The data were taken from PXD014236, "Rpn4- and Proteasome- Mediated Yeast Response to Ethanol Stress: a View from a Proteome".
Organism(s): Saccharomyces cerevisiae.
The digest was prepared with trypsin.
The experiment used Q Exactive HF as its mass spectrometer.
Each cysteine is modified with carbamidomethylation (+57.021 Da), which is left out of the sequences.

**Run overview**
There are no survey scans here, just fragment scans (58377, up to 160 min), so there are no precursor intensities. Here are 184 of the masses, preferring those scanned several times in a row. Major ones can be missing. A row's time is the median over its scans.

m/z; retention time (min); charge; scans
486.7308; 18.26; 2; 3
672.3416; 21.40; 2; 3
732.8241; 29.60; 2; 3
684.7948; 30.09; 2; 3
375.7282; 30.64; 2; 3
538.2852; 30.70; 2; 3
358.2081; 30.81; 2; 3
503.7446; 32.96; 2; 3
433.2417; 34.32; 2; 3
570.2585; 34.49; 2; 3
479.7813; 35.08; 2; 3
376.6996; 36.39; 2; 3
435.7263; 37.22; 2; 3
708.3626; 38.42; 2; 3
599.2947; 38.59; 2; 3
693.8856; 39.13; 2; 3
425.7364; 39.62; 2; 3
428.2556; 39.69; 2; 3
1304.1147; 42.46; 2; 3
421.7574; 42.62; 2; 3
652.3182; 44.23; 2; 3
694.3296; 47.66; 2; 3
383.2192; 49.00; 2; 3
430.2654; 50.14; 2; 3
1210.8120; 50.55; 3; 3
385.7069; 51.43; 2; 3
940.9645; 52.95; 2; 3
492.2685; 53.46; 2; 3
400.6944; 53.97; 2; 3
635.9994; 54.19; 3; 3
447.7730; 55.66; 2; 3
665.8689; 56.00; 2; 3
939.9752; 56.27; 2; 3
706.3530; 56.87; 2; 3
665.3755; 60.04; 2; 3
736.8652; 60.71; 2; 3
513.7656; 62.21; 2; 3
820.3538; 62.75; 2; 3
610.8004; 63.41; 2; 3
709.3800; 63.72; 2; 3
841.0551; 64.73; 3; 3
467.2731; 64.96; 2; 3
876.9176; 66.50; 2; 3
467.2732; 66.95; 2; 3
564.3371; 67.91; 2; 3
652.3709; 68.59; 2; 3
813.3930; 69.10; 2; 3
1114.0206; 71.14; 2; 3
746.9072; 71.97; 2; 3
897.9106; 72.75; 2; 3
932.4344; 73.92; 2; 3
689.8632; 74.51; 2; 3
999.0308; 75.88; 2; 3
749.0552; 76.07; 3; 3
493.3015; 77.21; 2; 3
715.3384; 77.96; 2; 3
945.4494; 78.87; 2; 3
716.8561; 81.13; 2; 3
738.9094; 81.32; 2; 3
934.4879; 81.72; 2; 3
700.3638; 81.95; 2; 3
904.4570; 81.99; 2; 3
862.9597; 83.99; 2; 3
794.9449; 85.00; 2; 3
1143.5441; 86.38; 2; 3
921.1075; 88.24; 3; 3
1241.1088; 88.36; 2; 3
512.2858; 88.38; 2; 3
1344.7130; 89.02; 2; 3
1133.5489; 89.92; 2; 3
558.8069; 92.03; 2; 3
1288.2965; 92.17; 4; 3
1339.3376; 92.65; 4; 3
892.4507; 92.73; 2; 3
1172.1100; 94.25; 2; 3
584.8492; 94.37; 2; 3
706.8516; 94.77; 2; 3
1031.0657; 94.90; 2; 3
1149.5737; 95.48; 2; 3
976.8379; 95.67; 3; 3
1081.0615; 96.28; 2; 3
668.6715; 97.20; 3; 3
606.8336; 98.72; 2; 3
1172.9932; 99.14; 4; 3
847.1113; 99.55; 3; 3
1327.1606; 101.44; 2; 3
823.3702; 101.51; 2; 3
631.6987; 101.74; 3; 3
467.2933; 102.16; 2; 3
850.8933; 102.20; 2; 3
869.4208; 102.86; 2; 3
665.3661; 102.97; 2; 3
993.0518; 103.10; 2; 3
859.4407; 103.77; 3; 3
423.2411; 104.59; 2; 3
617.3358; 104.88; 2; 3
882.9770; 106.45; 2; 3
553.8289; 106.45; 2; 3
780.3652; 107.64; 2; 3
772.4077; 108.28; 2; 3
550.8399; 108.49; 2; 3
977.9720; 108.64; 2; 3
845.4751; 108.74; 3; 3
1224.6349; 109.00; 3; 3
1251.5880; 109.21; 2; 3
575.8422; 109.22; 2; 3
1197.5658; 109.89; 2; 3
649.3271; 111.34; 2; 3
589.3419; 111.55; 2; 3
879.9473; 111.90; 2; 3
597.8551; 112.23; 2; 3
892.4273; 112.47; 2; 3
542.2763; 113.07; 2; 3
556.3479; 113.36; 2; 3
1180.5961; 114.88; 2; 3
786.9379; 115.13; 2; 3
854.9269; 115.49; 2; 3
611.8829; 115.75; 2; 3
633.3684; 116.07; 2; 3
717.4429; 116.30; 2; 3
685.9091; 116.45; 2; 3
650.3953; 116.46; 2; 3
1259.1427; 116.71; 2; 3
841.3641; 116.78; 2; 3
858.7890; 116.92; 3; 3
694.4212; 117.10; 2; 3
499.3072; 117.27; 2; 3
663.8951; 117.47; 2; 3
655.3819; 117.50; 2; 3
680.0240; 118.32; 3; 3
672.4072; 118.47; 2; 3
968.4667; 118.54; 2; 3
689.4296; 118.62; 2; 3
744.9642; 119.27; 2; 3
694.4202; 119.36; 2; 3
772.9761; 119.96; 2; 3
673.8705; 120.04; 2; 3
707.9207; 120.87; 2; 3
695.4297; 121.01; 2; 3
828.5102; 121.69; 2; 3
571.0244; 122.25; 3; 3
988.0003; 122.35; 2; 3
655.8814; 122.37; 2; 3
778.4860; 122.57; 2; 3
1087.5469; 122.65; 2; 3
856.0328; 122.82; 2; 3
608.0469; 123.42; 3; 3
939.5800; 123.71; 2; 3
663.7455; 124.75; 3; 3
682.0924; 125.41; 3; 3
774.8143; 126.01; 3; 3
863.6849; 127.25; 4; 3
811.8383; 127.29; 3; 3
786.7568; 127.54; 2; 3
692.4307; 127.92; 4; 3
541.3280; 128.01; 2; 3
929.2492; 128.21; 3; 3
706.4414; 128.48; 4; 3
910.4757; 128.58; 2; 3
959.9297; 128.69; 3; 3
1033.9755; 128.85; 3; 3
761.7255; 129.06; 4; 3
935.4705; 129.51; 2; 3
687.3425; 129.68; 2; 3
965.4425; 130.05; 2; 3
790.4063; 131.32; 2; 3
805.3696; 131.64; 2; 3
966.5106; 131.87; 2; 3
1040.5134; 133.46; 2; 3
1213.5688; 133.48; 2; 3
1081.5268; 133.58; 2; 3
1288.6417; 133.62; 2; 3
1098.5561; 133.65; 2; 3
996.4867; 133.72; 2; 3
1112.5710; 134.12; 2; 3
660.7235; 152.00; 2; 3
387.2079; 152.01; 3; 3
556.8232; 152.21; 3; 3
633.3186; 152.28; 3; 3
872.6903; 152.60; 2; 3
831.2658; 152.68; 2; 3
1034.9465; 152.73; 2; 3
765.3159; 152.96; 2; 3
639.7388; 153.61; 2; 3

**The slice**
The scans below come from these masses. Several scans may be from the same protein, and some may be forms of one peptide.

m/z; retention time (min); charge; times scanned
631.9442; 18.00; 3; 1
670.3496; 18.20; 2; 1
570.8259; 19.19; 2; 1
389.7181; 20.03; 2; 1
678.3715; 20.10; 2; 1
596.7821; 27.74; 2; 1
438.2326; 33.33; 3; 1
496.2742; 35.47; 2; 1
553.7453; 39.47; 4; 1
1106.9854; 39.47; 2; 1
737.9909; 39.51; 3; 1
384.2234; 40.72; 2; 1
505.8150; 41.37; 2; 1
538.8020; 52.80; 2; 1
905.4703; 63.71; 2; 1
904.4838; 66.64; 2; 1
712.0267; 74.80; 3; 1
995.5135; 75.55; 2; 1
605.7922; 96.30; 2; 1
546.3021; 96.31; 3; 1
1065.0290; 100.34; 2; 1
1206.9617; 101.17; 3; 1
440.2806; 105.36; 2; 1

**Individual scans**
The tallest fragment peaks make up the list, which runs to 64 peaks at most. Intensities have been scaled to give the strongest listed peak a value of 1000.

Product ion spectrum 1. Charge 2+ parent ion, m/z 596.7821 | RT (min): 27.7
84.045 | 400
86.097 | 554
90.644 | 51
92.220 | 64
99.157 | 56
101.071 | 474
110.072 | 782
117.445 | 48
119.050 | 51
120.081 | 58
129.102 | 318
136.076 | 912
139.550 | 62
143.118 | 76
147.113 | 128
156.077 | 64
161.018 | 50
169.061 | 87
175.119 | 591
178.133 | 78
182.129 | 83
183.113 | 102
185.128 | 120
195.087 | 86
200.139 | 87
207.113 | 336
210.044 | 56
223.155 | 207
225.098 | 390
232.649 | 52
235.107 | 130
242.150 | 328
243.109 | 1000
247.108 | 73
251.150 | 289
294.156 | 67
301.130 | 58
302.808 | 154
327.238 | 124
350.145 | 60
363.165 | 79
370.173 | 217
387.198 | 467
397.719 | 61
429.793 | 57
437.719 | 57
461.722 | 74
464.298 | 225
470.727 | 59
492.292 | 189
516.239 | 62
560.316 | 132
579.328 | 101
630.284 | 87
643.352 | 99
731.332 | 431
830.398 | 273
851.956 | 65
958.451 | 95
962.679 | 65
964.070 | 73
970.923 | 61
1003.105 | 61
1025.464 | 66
Top candidate: YAQVTNEPDR (0.99)
Ion assignments:
m/z 175.12: y1 +R
m/z 387.20: y3 +PD
m/z 516.24: y4 +E
m/z 630.28: y5 +N
m/z 731.33: y6 +T
m/z 830.40: y7 +V
m/z 958.45: y8 +Q
m/z 235.11: b2 +YA
m/z 363.17: b3 +Q
m/z 370.17: y3-NH3
m/z 470.73: y8-H2O++
m/z 207.11: a2
m/z 84.05: Imm-E-H2O
m/z 101.07: Imm-Q
m/z 136.08: Imm-Y

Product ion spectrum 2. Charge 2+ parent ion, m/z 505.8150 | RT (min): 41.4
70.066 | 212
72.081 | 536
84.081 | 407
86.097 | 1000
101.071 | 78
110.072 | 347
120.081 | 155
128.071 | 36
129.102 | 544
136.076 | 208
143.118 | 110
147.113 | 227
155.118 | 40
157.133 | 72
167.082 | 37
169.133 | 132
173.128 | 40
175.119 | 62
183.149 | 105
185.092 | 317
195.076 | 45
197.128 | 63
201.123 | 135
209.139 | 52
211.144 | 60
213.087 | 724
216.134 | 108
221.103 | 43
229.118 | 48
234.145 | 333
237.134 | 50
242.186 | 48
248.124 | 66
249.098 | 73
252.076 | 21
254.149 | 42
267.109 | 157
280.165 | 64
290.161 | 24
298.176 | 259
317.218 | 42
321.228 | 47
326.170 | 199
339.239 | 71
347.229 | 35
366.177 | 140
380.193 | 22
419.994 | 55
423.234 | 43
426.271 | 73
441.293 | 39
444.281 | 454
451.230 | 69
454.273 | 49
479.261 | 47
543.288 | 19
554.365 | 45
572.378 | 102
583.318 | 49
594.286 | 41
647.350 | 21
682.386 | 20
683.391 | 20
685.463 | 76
Top candidate: DLPIAQLIK (0.95)
Ion assignments:
m/z 147.11: y1 +K
m/z 572.38: y5
m/z 685.46: y6 +I
m/z 229.12: b2 +DL
m/z 326.17: b3 +P
m/z 129.10: y1-H2O
m/z 242.19: y2-H2O
m/z 201.12: a2
m/z 298.18: a3
m/z 426.27: internal IAQL
m/z 70.07: Imm-P
m/z 84.08: Imm-K-NH3
m/z 86.10: Imm-L/I
m/z 101.07: Imm-Q

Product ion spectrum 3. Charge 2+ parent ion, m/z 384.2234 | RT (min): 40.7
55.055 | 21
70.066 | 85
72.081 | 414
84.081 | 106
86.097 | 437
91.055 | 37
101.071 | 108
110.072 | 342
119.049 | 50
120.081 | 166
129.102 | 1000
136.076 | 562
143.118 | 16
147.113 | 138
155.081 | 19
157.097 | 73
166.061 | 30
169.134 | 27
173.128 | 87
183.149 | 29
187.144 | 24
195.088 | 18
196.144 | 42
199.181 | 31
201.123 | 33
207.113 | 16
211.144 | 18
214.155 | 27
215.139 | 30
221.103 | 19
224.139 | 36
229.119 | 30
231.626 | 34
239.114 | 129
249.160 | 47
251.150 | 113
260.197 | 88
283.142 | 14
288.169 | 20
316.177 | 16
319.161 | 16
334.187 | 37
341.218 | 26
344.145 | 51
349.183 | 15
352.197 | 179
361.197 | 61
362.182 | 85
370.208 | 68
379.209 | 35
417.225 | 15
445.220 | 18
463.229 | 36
Top candidate: no reliable match

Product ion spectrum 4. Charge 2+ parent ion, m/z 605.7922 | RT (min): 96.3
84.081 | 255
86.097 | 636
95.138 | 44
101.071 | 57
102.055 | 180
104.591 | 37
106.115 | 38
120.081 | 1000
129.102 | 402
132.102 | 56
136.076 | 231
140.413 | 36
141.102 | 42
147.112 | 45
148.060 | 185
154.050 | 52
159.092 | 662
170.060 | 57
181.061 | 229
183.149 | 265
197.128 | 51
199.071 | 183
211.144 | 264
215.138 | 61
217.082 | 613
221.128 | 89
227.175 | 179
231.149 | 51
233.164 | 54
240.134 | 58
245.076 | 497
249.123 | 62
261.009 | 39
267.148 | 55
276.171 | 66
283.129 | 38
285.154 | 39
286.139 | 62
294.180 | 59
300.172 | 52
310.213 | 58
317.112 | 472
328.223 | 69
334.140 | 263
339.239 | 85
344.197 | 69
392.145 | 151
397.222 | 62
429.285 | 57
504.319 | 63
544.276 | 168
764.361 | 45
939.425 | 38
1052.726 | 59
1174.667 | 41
Top candidate: DEFFKPIWE (0.99)
Ion assignments:
m/z 148.06: y1 +E
m/z 334.14: y2 +W
m/z 544.28: y4 +PI
m/z 245.08: b2 +DE
m/z 392.15: b3 +F
m/z 764.36: b6 +FKP
m/z 217.08: a2
m/z 183.15: internal PI-CO
m/z 211.14: internal PI
m/z 276.17: internal FK
m/z 300.17: internal IW
m/z 339.24: internal KPI
m/z 397.22: internal PIW
m/z 84.08: Imm-K-NH3
m/z 86.10: Imm-L/I
m/z 102.06: Imm-E
m/z 120.08: Imm-F
m/z 159.09: Imm-W

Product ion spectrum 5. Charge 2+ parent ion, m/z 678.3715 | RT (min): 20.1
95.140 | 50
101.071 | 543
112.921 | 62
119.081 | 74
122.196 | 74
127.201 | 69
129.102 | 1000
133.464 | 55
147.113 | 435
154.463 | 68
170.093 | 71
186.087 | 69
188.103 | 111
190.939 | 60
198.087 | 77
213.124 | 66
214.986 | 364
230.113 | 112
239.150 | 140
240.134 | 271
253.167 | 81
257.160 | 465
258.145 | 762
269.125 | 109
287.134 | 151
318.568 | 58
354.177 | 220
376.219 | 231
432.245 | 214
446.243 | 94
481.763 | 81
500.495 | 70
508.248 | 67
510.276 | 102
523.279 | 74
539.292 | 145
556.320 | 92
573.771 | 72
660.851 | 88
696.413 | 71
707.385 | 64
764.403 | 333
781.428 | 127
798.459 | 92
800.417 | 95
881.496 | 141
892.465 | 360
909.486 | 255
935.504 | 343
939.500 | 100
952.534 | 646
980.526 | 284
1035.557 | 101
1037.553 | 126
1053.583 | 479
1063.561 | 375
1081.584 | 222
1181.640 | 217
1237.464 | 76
Top candidate: QSAIRPAGQATQK (0.99)
Ion assignments:
m/z 147.11: y1 +K
m/z 376.22: y3 +TQ
m/z 800.42: y8
m/z 287.13: b3 +QSA
m/z 556.32: b5 +IR
m/z 781.43: b8 +PAG
m/z 909.49: b9 +Q
m/z 980.53: b10 +A
m/z 1081.58: b11 +T
m/z 129.10: y1-H2O
m/z 257.16: y2-H2O
m/z 258.15: y2-NH3
m/z 939.50: y9-NH3
m/z 198.09: b2-H2O
m/z 269.13: b3-H2O
m/z 539.29: b5-NH3
m/z 707.39: b7-NH3
m/z 764.40: b8-NH3
m/z 892.47: b9-NH3
m/z 446.24: b9-H2O++
m/z 481.76: b10-H2O++
m/z 1063.56: b11-H2O
m/z 101.07: a1
m/z 188.10: a2
m/z 881.50: a9
m/z 952.53: a10
m/z 1053.58: a11
m/z 186.09: internal GQ
m/z 230.11: internal TQ
m/z 354.18: internal PAGQ

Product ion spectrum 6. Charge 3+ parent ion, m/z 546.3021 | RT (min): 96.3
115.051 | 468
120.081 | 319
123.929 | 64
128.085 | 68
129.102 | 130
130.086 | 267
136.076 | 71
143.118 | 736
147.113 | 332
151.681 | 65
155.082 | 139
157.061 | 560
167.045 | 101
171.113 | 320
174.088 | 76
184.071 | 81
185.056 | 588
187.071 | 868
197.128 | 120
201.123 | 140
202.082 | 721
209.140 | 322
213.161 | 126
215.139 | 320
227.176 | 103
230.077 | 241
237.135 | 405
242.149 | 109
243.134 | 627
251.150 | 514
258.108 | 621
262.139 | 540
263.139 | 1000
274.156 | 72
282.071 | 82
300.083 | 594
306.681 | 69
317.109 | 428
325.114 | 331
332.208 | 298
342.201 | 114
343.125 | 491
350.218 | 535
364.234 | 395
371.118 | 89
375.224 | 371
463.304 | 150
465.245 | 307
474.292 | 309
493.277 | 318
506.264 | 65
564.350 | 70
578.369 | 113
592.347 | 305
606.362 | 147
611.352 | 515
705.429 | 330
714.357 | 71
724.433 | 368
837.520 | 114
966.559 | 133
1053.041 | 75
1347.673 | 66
Top candidate: SNDAAVLEILHVLDK (0.99)
Ion assignments:
m/z 147.11: y1 +K
m/z 262.14: y2 +D
m/z 375.22: y3 +L
m/z 474.29: y4 +V
m/z 611.35: y5 +H
m/z 724.43: y6 +L
m/z 837.52: y7 +I
m/z 966.56: y8 +E
m/z 202.08: b2 +SN
m/z 317.11: b3 +D
m/z 129.10: y1-H2O
m/z 130.09: y1-NH3
m/z 184.07: b2-H2O
m/z 185.06: b2-NH3
m/z 300.08: b3-NH3
m/z 371.12: b4-NH3
m/z 174.09: a2
m/z 242.15: internal AAV
m/z 258.11: internal DAA
m/z 342.20: internal VLE
m/z 350.22: internal LHV
m/z 364.23: internal ILH
m/z 463.30: internal ILHV
m/z 465.25: internal HVLD
m/z 493.28: internal EILH

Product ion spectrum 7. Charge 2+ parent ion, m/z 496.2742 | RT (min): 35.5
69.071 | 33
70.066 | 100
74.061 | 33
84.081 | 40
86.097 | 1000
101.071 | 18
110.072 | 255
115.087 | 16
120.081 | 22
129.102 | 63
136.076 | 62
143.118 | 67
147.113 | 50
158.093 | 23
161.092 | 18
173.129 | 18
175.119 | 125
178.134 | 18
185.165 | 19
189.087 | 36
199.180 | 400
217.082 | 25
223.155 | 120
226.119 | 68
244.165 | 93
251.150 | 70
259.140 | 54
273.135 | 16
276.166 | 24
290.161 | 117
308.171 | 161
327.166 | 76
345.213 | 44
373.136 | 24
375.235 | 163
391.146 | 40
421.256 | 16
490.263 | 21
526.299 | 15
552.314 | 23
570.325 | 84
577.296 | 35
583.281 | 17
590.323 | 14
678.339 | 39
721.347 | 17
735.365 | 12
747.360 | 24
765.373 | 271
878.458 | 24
Top candidate: IISTSDVTR (0.99)
Ion assignments:
m/z 175.12: y1 +R
m/z 276.17: y2 +T
m/z 375.24: y3 +V
m/z 490.26: y4 +D
m/z 577.30: y5 +S
m/z 678.34: y6 +T
m/z 765.37: y7 +S
m/z 878.46: y8 +I
m/z 158.09: y1-NH3
m/z 259.14: y2-NH3
m/z 747.36: y7-H2O
m/z 199.18: a2
m/z 161.09: internal ST-CO
m/z 189.09: internal ST
m/z 391.15: internal STSD
m/z 74.06: Imm-T
m/z 86.10: Imm-L/I

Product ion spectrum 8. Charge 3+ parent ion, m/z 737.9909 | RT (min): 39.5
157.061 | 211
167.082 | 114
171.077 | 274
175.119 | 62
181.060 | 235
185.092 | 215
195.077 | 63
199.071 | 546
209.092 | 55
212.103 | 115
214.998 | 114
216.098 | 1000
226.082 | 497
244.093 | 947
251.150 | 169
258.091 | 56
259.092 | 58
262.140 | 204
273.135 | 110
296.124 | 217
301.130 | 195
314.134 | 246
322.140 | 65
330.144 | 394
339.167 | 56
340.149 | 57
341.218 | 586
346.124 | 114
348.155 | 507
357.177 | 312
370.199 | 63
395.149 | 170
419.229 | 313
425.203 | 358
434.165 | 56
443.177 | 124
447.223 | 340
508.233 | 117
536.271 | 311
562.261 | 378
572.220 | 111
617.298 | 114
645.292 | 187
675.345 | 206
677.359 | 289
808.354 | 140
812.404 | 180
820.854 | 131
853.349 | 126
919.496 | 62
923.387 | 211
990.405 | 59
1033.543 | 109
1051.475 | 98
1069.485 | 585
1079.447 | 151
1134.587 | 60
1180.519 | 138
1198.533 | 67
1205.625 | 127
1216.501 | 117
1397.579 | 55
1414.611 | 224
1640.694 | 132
Top candidate: NEITNPESEEPCHLHYDK (0.99)
Ion assignments:
m/z 262.14: y2 +DK
m/z 425.20: y3 +Y
m/z 562.26: y4 +H
m/z 675.35: y5 +L
m/z 812.40: y6 +H
m/z 1069.49: y8 +PC
m/z 1198.53: y9 +E
m/z 1414.61: y11 +SE
m/z 1640.69: y13 +PE
m/z 820.85: y13++
m/z 244.09: b2 +NE
m/z 357.18: b3 +I
m/z 1051.48: y8-H2O
m/z 1180.52: y9-H2O
m/z 1397.58: y11-NH3
m/z 226.08: b2-H2O
m/z 339.17: b3-H2O
m/z 340.15: b3-NH3
m/z 216.10: a2
m/z 212.10: internal NP
m/z 251.15: internal HL
m/z 258.09: internal PC
m/z 259.09: internal EE
m/z 273.14: internal HY-CO
m/z 296.12: internal PES-H2O
m/z 301.13: internal HY
m/z 314.13: internal PES
m/z 346.12: internal ESE
m/z 395.15: internal PCH
m/z 443.18: internal PESE
m/z 508.23: internal PCHL
m/z 572.22: internal PESEE
m/z 645.29: internal PCHLH
m/z 808.35: internal PCHLHY

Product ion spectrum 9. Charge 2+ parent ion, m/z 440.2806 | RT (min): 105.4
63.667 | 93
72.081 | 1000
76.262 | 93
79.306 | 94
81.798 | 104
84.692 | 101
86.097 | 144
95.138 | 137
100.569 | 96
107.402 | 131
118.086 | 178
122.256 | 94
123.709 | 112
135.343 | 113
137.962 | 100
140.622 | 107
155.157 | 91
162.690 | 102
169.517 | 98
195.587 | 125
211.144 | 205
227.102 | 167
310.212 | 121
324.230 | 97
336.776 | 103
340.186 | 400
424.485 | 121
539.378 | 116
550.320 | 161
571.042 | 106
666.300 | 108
Top candidate: IPEIPLVV (0.90)
Ion assignments:
m/z 118.09: y1 +V
m/z 211.14: b2 +IP
m/z 340.19: b3 +E
m/z 550.32: b5 +IP
m/z 227.10: internal PE
m/z 310.21: internal PLV
m/z 324.23: internal IPL
m/z 72.08: Imm-V
m/z 86.10: Imm-L/I

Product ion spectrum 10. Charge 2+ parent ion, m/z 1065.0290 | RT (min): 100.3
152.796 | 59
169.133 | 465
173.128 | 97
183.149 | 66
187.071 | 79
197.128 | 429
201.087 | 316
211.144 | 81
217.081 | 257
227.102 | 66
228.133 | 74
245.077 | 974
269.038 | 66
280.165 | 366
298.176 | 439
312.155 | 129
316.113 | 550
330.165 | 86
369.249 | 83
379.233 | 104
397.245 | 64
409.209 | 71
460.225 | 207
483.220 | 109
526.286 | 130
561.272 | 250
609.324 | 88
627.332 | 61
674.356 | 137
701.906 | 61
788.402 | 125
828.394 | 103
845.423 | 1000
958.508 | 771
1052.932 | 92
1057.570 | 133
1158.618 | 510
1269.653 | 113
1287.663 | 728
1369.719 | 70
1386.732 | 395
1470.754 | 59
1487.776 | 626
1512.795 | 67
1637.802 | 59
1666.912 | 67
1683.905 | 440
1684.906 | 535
Top candidate: DEAEPVTVETVIGNLTNNGR isolated at M+1 (0.99)
Ion assignments:
m/z 460.23: y4
m/z 561.27: y5 +T
m/z 674.36: y6 +L
m/z 788.40: y7 +N
m/z 845.42: y8 +G
m/z 958.51: y9 +I
m/z 1057.57: y10 +V
m/z 1158.62: y11 +T
m/z 1287.66: y12 +E
m/z 1386.73: y13 +V
m/z 1487.78: y14 +T
m/z 1683.91: y16 +PV
m/z 245.08: b2 +DE
m/z 316.11: b3 +A
m/z 828.39: y8-NH3
m/z 1269.65: y12-H2O
m/z 1470.75: y14-NH3
m/z 217.08: a2
m/z 169.13: internal PV-CO
m/z 197.13: internal PV
m/z 201.09: internal EA
m/z 227.10: internal EP
m/z 228.13: internal NL
m/z 280.17: internal PVT-H2O
m/z 298.18: internal PVT
m/z 312.16: internal TVE-H2O
m/z 330.17: internal TVE
m/z 397.25: internal PVTV
m/z 526.29: internal PVTVE
m/z 627.33: internal PVTVET
m/z 1684.91: y16 iso1

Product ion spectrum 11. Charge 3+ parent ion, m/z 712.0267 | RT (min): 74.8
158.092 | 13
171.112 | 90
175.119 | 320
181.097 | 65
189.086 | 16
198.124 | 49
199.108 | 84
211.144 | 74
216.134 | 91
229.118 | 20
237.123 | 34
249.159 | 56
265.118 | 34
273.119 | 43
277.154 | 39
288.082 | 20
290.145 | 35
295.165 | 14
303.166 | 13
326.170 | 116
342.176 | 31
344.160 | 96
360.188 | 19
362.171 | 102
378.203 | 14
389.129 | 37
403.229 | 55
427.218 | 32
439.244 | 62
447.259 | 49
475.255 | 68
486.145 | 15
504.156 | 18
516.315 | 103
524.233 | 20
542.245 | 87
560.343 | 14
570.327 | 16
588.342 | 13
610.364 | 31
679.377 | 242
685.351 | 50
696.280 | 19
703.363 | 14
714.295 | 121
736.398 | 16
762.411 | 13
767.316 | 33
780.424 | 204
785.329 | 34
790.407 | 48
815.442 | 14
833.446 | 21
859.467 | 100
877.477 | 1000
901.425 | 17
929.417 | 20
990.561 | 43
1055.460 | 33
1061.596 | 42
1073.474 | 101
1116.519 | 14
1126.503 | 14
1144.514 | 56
Top candidate: GSSKPLDTDGDALPTYLLDR (0.99)
Ion assignments:
m/z 175.12: y1 +R
m/z 290.15: y2 +D
m/z 403.23: y3 +L
m/z 516.32: y4 +L
m/z 679.38: y5 +Y
m/z 780.42: y6 +T
m/z 877.48: y7 +P
m/z 439.24: y7++
m/z 990.56: y8 +L
m/z 1061.60: y9 +A
m/z 360.19: b4
m/z 570.33: b6 +PL
m/z 685.35: b7 +D
m/z 901.43: b9 +TD
m/z 1073.47: b11 +GD
m/z 1144.51: b12 +A
m/z 158.09: y1-NH3
m/z 273.12: y2-NH3
m/z 762.41: y6-H2O
m/z 859.47: y7-H2O
m/z 342.18: b4-H2O
m/z 277.15: b6-NH3++
m/z 1055.46: b11-H2O
m/z 1126.50: b12-H2O
m/z 1116.52: a12
m/z 171.11: internal PT-CO
m/z 181.10: internal PT-H2O
m/z 198.12: internal SK-H2O
m/z 199.11: internal PT
m/z 211.14: internal PL
m/z 216.13: internal SK
m/z 229.12: internal LD
m/z 237.12: internal TY-CO
m/z 265.12: internal TY
m/z 288.08: internal DGD
m/z 303.17: internal SSK
m/z 326.17: internal PLD
m/z 344.16: internal PTY-H2O
m/z 362.17: internal PTY
m/z 378.20: internal TYL
m/z 389.13: internal DTDG
m/z 427.22: internal PLDT
m/z 475.26: internal LPTY
m/z 542.25: internal PLDTD
m/z 588.34: internal PTYLL
m/z 703.36: internal PTYLLD

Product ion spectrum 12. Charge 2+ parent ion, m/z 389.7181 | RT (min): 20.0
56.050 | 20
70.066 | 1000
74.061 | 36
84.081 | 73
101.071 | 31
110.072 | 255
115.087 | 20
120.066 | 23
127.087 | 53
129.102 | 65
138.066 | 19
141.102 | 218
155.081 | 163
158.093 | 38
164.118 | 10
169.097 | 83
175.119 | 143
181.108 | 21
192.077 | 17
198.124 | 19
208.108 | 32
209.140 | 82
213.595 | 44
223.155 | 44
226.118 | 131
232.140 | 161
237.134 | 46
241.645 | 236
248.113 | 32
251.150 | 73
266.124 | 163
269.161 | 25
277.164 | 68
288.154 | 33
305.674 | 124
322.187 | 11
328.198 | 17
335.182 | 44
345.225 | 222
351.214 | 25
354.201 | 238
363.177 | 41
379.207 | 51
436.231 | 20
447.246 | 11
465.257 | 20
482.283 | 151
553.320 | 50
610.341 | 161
Top candidate: APGAHLGR (0.99)
Ion assignments:
m/z 175.12: y1 +R
m/z 232.14: y2 +G
m/z 345.23: y3 +L
m/z 482.28: y4 +H
m/z 241.65: y4++
m/z 553.32: y5 +A
m/z 277.16: y5++
m/z 610.34: y6 +G
m/z 305.67: y6++
m/z 354.20: y7++ +P
m/z 169.10: b2 +AP
m/z 226.12: b3 +G
m/z 158.09: y1-NH3
m/z 328.20: y3-NH3
m/z 465.26: y4-NH3
m/z 208.11: b3-H2O
m/z 141.10: a2
m/z 198.12: a3
m/z 127.09: internal PG-CO
m/z 155.08: internal PG
m/z 223.16: internal HL-CO
m/z 251.15: internal HL
m/z 266.12: internal GAH
m/z 322.19: internal AHL
m/z 363.18: internal PGAH
m/z 379.21: internal GAHL
m/z 70.07: Imm-P
m/z 110.07: Imm-H

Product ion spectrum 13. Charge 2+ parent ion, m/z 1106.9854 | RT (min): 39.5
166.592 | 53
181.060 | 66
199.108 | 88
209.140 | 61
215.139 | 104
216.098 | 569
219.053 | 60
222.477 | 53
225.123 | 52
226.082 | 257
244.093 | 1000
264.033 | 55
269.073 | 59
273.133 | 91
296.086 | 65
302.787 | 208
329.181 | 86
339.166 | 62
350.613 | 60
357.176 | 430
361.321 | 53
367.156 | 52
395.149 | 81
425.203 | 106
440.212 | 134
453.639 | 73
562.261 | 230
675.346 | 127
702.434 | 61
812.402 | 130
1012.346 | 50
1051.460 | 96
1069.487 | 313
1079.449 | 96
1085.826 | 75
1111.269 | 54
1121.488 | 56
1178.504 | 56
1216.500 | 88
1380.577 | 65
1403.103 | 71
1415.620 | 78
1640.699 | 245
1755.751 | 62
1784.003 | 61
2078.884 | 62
Top candidate: NEITNPESEEPCHLHYDK isolated at M+1 (0.90)
Ion assignments:
m/z 425.20: y3 +YDK
m/z 562.26: y4 +H
m/z 675.35: y5 +L
m/z 812.40: y6 +H
m/z 1069.49: y8 +PC
m/z 1640.70: y13
m/z 244.09: b2 +NE
m/z 357.18: b3 +I
m/z 226.08: b2-H2O
m/z 339.17: b3-H2O
m/z 440.21: b4-H2O
m/z 216.10: a2
m/z 329.18: a3
m/z 215.14: internal IT
m/z 395.15: internal PCH

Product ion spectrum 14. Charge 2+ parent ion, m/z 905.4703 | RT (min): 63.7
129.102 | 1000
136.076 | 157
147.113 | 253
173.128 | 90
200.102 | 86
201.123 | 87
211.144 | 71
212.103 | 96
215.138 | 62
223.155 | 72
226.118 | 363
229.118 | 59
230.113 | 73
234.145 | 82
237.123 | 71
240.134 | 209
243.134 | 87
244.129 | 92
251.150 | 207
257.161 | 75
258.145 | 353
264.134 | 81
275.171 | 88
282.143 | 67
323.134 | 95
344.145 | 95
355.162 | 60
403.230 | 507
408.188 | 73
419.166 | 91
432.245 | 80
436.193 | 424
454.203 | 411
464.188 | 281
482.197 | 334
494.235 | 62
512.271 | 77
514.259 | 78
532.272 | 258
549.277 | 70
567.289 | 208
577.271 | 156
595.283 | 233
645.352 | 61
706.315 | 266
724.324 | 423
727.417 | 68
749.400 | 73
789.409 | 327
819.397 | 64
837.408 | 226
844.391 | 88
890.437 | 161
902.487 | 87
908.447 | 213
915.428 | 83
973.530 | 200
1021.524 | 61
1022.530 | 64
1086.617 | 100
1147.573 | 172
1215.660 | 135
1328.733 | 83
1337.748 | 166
Top candidate: ETNHLEIALGSIEGAQK (0.99)
Ion assignments:
m/z 147.11: y1 +K
m/z 275.17: y2 +Q
m/z 403.23: y4 +GA
m/z 532.27: y5 +E
m/z 645.35: y6 +I
m/z 789.41: y8 +GS
m/z 902.49: y9 +L
m/z 973.53: y10 +A
m/z 1086.62: y11 +I
m/z 1215.66: y12 +E
m/z 1328.73: y13 +L
m/z 482.20: b4
m/z 595.28: b5 +L
m/z 724.32: b6 +E
m/z 837.41: b7 +I
m/z 908.45: b8 +A
m/z 1021.52: b9 +L
m/z 129.10: y1-H2O
m/z 257.16: y2-H2O
m/z 258.15: y2-NH3
m/z 514.26: y5-H2O
m/z 464.19: b4-H2O
m/z 577.27: b5-H2O
m/z 706.32: b6-H2O
m/z 819.40: b7-H2O
m/z 890.44: b8-H2O
m/z 1147.57: b11-H2O
m/z 454.20: a4
m/z 567.29: a5
m/z 173.13: internal SI-CO
m/z 200.10: internal AQ
m/z 201.12: internal SI
m/z 215.14: internal LE-CO
m/z 223.16: internal HL-CO
m/z 243.13: internal LE
m/z 251.15: internal HL
m/z 494.24: internal NHLE
m/z 1022.53: b9 iso1

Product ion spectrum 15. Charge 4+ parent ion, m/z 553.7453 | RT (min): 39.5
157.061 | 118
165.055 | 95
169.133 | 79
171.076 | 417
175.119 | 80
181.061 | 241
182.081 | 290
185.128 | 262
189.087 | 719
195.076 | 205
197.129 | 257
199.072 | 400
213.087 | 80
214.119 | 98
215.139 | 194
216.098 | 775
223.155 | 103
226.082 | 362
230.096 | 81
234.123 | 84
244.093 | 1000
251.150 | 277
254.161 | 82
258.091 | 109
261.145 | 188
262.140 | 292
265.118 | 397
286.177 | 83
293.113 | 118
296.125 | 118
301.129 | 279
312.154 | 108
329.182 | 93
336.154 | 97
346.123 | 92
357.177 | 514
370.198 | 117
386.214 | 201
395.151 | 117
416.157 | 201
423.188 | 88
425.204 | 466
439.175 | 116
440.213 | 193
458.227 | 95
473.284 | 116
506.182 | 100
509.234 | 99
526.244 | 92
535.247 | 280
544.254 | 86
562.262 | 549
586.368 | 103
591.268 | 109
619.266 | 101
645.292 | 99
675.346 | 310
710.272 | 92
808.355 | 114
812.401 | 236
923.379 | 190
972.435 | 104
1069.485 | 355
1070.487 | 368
Same neutral mass as scan 8, at another charge and at about the same time. Recurring here: that scan's b2, b3, y2, y3, y4, y5, y6 and y8.
Top candidate: NEITNPESEEPCHLHYDK (0.99)
Ion assignments:
m/z 262.14: y2 +DK
m/z 425.20: y3 +Y
m/z 562.26: y4 +H
m/z 675.35: y5 +L
m/z 812.40: y6 +H
m/z 972.44: y7 +C
m/z 1069.49: y8 +P
m/z 535.25: y8++
m/z 619.27: y15+++
m/z 244.09: b2 +NE
m/z 357.18: b3 +I
m/z 458.23: b4 +T
m/z 544.25: y4-H2O
m/z 526.24: y8-H2O++
m/z 226.08: b2-H2O
m/z 440.21: b4-H2O
m/z 216.10: a2
m/z 329.18: a3
m/z 197.13: internal IT-H2O
m/z 215.14: internal IT
m/z 223.16: internal HL-CO
m/z 230.10: internal PC-CO
m/z 251.15: internal HL
m/z 258.09: internal PC
m/z 301.13: internal HY
m/z 346.12: internal ESE
m/z 395.15: internal PCH
m/z 416.16: internal HYD
m/z 645.29: internal PCHLH
m/z 808.36: internal PCHLHY
m/z 1070.49: y8 iso1

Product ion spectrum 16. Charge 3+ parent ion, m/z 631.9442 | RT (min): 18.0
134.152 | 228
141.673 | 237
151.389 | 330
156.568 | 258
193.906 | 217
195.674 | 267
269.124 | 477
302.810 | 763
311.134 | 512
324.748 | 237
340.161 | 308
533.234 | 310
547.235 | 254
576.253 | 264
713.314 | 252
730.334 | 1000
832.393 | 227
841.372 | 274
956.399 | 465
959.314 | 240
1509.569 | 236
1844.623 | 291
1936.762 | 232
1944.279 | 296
Top candidate: [Gln->pyro-Glu]-QAQQHHQDHAPGNAEDK (0.90)
Ion assignments:
m/z 730.33: y7
m/z 311.13: b3 +[Gln->pyro-Glu]-QAQ
m/z 576.25: b5 +QH
m/z 713.31: b6 +H
m/z 841.37: b7 +Q
m/z 956.40: b8 +D
m/z 547.24: b9++ +H
m/z 269.12: internal PGN
m/z 340.16: internal APGN

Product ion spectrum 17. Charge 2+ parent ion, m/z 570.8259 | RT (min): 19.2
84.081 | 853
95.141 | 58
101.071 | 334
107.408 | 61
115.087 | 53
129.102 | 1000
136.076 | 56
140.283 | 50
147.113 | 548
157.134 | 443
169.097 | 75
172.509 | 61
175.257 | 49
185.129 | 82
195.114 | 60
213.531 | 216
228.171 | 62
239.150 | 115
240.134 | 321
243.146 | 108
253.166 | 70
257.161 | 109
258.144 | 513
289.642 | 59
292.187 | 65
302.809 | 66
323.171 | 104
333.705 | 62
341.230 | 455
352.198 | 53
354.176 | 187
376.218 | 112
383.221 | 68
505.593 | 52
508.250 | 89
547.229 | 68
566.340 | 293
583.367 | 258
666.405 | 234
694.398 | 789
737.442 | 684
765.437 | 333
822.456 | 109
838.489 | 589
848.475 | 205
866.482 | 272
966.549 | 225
Against scan 5, the neutral mass is about 215.09 Da lighter. Shared peaks include scan 5's y1 and y3. Shifted by that mass: scan 5's b5 to 341.23 (b3 here), b8 to 566.34 (b6 here), b9 to 694.40 (b7 here), b10 to 765.44 (b8 here), b11 to 866.48 (b9 here).
Top candidate: AIRPAGQATQK (0.99)
Ion assignments:
m/z 147.11: y1 +K
m/z 376.22: y3 +TQ
m/z 185.13: b2 +AI
m/z 341.23: b3 +R
m/z 566.34: b6 +PAG
m/z 694.40: b7 +Q
m/z 765.44: b8 +A
m/z 383.22: b8++
m/z 866.48: b9 +T
m/z 129.10: y1-H2O
m/z 257.16: y2-H2O
m/z 258.14: y2-NH3
m/z 848.48: b9-H2O
m/z 157.13: a2
m/z 666.41: a7
m/z 737.44: a8
m/z 838.49: a9
m/z 354.18: internal PAGQ
m/z 84.08: Imm-K-NH3
m/z 101.07: Imm-Q

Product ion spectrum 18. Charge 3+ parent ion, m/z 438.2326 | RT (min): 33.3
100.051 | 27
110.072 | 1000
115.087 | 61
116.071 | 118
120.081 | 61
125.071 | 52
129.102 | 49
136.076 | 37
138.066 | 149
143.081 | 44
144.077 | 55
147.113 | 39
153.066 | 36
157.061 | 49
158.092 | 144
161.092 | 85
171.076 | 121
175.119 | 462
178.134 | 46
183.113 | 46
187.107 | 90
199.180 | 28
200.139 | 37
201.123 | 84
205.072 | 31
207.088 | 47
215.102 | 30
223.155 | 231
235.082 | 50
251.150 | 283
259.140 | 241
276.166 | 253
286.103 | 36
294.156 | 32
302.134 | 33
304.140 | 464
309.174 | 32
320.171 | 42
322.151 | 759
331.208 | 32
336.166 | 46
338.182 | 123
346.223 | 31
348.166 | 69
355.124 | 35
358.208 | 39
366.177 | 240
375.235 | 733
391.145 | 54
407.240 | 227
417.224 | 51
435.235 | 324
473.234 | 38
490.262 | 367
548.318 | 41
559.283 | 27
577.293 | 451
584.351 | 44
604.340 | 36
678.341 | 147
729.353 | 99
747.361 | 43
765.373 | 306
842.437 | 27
Compared with scan 7, the neutral mass is about 321.14 Da heavier. The peaks in common include scan 7's y1, y2, y3, y4, y5, y6 and y7.
Top candidate: PSHIISTSDVTR (0.99)
Ion assignments:
m/z 175.12: y1 +R
m/z 276.17: y2 +T
m/z 375.24: y3 +V
m/z 490.26: y4 +D
m/z 577.29: y5 +S
m/z 678.34: y6 +T
m/z 765.37: y7 +S
m/z 322.15: b3 +PSH
m/z 435.24: b4 +I
m/z 548.32: b5 +I
m/z 158.09: y1-NH3
m/z 259.14: y2-NH3
m/z 358.21: y3-NH3
m/z 473.23: y4-NH3
m/z 559.28: y5-H2O
m/z 747.36: y7-H2O
m/z 304.14: b3-H2O
m/z 417.22: b4-H2O
m/z 309.17: b6-H2O++
m/z 294.16: a3
m/z 407.24: a4
m/z 183.11: internal IS-H2O
m/z 187.11: internal DV-CO
m/z 201.12: internal IS
m/z 215.10: internal DV
m/z 223.16: internal HI-CO
m/z 251.15: internal HI
m/z 302.13: internal SDV
m/z 320.17: internal SHI-H2O
m/z 338.18: internal SHI
m/z 391.15: internal STSD
m/z 110.07: Imm-H

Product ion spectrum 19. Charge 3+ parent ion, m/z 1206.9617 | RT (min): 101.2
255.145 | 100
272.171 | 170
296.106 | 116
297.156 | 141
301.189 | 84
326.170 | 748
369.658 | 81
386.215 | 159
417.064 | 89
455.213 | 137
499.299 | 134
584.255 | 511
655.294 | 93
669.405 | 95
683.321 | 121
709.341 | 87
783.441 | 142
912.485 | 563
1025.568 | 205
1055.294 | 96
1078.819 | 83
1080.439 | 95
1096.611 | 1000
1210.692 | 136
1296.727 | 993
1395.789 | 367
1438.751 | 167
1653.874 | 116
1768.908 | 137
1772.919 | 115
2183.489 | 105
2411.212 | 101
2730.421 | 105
Top candidate: no peptide assigned

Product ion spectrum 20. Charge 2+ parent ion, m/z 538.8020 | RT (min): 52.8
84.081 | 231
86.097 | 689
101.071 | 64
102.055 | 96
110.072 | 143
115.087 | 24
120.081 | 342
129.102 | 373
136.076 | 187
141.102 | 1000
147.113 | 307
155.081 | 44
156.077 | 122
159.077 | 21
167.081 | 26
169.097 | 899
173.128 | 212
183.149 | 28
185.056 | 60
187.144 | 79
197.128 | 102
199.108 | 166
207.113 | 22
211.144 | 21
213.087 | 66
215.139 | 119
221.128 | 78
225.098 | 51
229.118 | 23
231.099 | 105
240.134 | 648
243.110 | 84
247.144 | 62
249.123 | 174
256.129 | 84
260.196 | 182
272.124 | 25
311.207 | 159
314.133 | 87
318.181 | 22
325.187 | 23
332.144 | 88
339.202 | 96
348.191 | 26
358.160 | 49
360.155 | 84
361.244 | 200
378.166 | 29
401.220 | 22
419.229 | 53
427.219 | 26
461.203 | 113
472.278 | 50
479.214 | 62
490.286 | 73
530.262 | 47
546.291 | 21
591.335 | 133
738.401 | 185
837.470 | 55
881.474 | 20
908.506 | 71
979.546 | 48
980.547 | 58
Top candidate: PAAVFTETLK (0.99)
Ion assignments:
m/z 147.11: y1 +K
m/z 260.20: y2 +L
m/z 361.24: y3 +T
m/z 490.29: y4 +E
m/z 591.34: y5 +T
m/z 738.40: y6 +F
m/z 837.47: y7 +V
m/z 908.51: y8 +A
m/z 979.55: y9 +A
m/z 169.10: b2 +PA
m/z 240.13: b3 +A
m/z 339.20: b4 +V
m/z 129.10: y1-H2O
m/z 472.28: y4-H2O
m/z 141.10: a2
m/z 311.21: a4
m/z 187.14: internal TL-CO
m/z 197.13: internal TL-H2O
m/z 213.09: internal TE-H2O
m/z 215.14: internal TL
m/z 221.13: internal FT-CO
m/z 231.10: internal TE
m/z 247.14: internal VF
m/z 249.12: internal FT
m/z 314.13: internal TET-H2O
m/z 318.18: internal AVF
m/z 332.14: internal TET
m/z 348.19: internal VFT
m/z 360.16: internal FTE-H2O
m/z 378.17: internal FTE
m/z 419.23: internal AVFT
m/z 479.21: internal FTET
m/z 84.08: Imm-K-NH3
m/z 86.10: Imm-L/I
m/z 102.06: Imm-E
m/z 120.08: Imm-F
m/z 980.55: y9 iso1

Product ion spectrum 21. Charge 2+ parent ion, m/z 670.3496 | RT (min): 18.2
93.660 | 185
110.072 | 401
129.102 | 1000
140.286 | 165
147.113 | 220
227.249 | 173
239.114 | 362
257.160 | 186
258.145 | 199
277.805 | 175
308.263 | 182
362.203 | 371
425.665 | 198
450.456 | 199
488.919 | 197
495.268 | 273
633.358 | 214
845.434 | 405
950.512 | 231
Top candidate: KQTHPDTGISQK (0.90)
Ion assignments:
m/z 147.11: y1 +K
m/z 362.20: y3 +SQ
m/z 633.36: y6 +TGI
m/z 845.43: y8 +PD
m/z 257.16: b2 +KQ
m/z 495.27: b4 +TH
m/z 129.10: y1-H2O
m/z 258.15: y2-NH3
m/z 239.11: internal TH
m/z 110.07: Imm-H

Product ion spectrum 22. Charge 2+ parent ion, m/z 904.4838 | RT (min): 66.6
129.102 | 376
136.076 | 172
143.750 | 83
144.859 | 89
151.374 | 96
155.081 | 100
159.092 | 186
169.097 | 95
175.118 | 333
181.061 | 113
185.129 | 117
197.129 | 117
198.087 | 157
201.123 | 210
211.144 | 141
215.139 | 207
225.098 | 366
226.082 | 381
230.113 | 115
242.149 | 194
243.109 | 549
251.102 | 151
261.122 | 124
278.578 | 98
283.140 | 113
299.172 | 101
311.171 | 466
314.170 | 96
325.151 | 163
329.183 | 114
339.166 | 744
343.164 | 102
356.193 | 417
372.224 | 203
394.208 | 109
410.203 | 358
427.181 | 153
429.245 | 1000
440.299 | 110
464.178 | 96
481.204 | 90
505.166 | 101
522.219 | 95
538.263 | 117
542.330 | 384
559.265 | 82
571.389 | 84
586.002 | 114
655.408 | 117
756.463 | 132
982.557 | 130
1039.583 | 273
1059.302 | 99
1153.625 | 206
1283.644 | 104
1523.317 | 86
Top candidate: QNLAEVNGPETLIGPGAK (0.99)
Ion assignments:
m/z 372.22: y4
m/z 429.25: y5 +G
m/z 542.33: y6 +I
m/z 655.41: y7 +L
m/z 756.46: y8 +T
m/z 982.56: y10 +PE
m/z 1039.58: y11 +G
m/z 1153.63: y12 +N
m/z 243.11: b2 +QN
m/z 356.19: b3 +L
m/z 129.10: y1-H2O
m/z 201.12: y2-NH3
m/z 225.10: b2-H2O
m/z 226.08: b2-NH3
m/z 339.17: b3-NH3
m/z 410.20: b4-NH3
m/z 538.26: b5-H2O
m/z 155.08: internal GP
m/z 185.13: internal LA
m/z 197.13: internal TL-H2O
m/z 215.14: internal TL
m/z 283.14: internal GPGA
m/z 299.17: internal NLA
m/z 314.17: internal LAE
m/z 325.15: internal EVN-H2O
m/z 343.16: internal EVN

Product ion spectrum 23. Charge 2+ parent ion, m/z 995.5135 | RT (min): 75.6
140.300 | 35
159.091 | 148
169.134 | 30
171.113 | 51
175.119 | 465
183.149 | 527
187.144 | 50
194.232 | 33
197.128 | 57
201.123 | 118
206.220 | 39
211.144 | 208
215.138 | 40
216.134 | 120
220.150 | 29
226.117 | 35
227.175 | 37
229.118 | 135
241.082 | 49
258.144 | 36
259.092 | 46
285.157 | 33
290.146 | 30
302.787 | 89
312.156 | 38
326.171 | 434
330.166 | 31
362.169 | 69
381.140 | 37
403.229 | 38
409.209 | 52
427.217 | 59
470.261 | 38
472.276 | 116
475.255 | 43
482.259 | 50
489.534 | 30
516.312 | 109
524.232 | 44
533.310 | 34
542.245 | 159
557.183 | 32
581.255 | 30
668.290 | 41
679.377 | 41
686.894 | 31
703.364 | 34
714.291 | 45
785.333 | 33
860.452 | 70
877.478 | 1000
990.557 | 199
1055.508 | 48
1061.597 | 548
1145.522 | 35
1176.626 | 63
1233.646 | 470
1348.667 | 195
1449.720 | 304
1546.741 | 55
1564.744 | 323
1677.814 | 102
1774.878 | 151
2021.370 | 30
Against scan 11, this peptide measures about 144.05 Da lighter. Recurring here: that scan's y1, y2, y3, y4, y5, y7, y8 and y9.
Top candidate: SKPLDTDGDALPTYLLDR (0.99)
Ion assignments:
m/z 175.12: y1 +R
m/z 290.15: y2 +D
m/z 403.23: y3 +L
m/z 516.31: y4 +L
m/z 679.38: y5 +Y
m/z 877.48: y7 +PT
m/z 990.56: y8 +L
m/z 1061.60: y9 +A
m/z 1176.63: y10 +D
m/z 1233.65: y11 +G
m/z 1348.67: y12 +D
m/z 1449.72: y13 +T
m/z 1564.74: y14 +D
m/z 1774.88: y16 +PL
m/z 216.13: b2 +SK
m/z 860.45: y7-NH3
m/z 1546.74: y14-H2O
m/z 183.15: internal PL-CO
m/z 201.12: internal LD-CO
m/z 211.14: internal PL
m/z 227.18: internal LL
m/z 229.12: internal LD
m/z 312.16: internal LDT-H2O
m/z 326.17: internal PLD
m/z 330.17: internal LDT
m/z 362.17: internal PTY
m/z 427.22: internal PLDT
m/z 475.26: internal LPTY
m/z 542.25: internal PLDTD
m/z 703.36: internal PTYLLD

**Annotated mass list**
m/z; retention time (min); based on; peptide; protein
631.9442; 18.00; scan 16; [Gln->pyro-Glu]-QAQQHHQDHAPGNAEDK; DST1
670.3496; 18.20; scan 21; KQTHPDTGISQK; HTB2 (or a close relative)
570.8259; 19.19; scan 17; AIRPAGQATQK; RPL4A (or a close relative)
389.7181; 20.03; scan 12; APGAHLGR; RPL4A (or a close relative)
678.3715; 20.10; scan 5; QSAIRPAGQATQK; RPL4A (or a close relative)
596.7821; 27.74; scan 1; YAQVTNEPDR; NSA2
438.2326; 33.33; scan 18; PSHIISTSDVTR; RPL4A (or a close relative)
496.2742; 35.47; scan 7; IISTSDVTR; RPL4A (or a close relative)
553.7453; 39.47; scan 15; NEITNPESEEPCHLHYDK; MEU1
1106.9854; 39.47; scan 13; NEITNPESEEPCHLHYDK isolated at M+1; MEU1
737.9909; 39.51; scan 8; NEITNPESEEPCHLHYDK; MEU1
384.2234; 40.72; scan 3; not assigned; -
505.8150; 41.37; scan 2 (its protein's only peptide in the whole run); DLPIAQLIK; PKP1 (rests on one peptide)
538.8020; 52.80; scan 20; PAAVFTETLK; RPL4A
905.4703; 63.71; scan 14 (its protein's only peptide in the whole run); ETNHLEIALGSIEGAQK; SLF1 (rests on one peptide)
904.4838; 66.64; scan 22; QNLAEVNGPETLIGPGAK; COX4
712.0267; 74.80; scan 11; GSSKPLDTDGDALPTYLLDR; NSA2
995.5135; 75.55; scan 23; SKPLDTDGDALPTYLLDR; NSA2
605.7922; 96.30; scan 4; DEFFKPIWE; ADE13
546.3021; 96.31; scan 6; SNDAAVLEILHVLDK; DST1
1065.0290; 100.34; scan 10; DEAEPVTVETVIGNLTNNGR isolated at M+1; MEU1
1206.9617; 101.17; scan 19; not assigned; -
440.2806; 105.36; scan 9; IPEIPLVV; RPL4A (or a close relative)

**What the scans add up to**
- Scans 1, 11 and 23: 3 peptides of Ribosome biogenesis protein NSA2 (NSA2, P40078). These scans cover residues 75-94 and 242-251 of its 261 residues.
- Scans 5, 7, 9, 12, 17, 18 and 20: 7 peptides of Large ribosomal subunit protein uL4A (RPL4A, P10664). These scans cover residues 145-152, 239-246, 277-288, 296-308 and 351-360 of its 362 residues. 6 of the peptides could also come from a close relative.
- Scans 6 and 16: 2 peptides of Transcription elongation factor S-II (DST1, P07273). These scans cover residues 18-32 and 84-100 of its 309 residues.
- Scans 8, 10, 13 and 15: 2 peptides of S-methyl-5'-thioadenosine phosphorylase (MEU1, Q07938). These scans cover residues 182-199 and 260-279 of its 337 residues.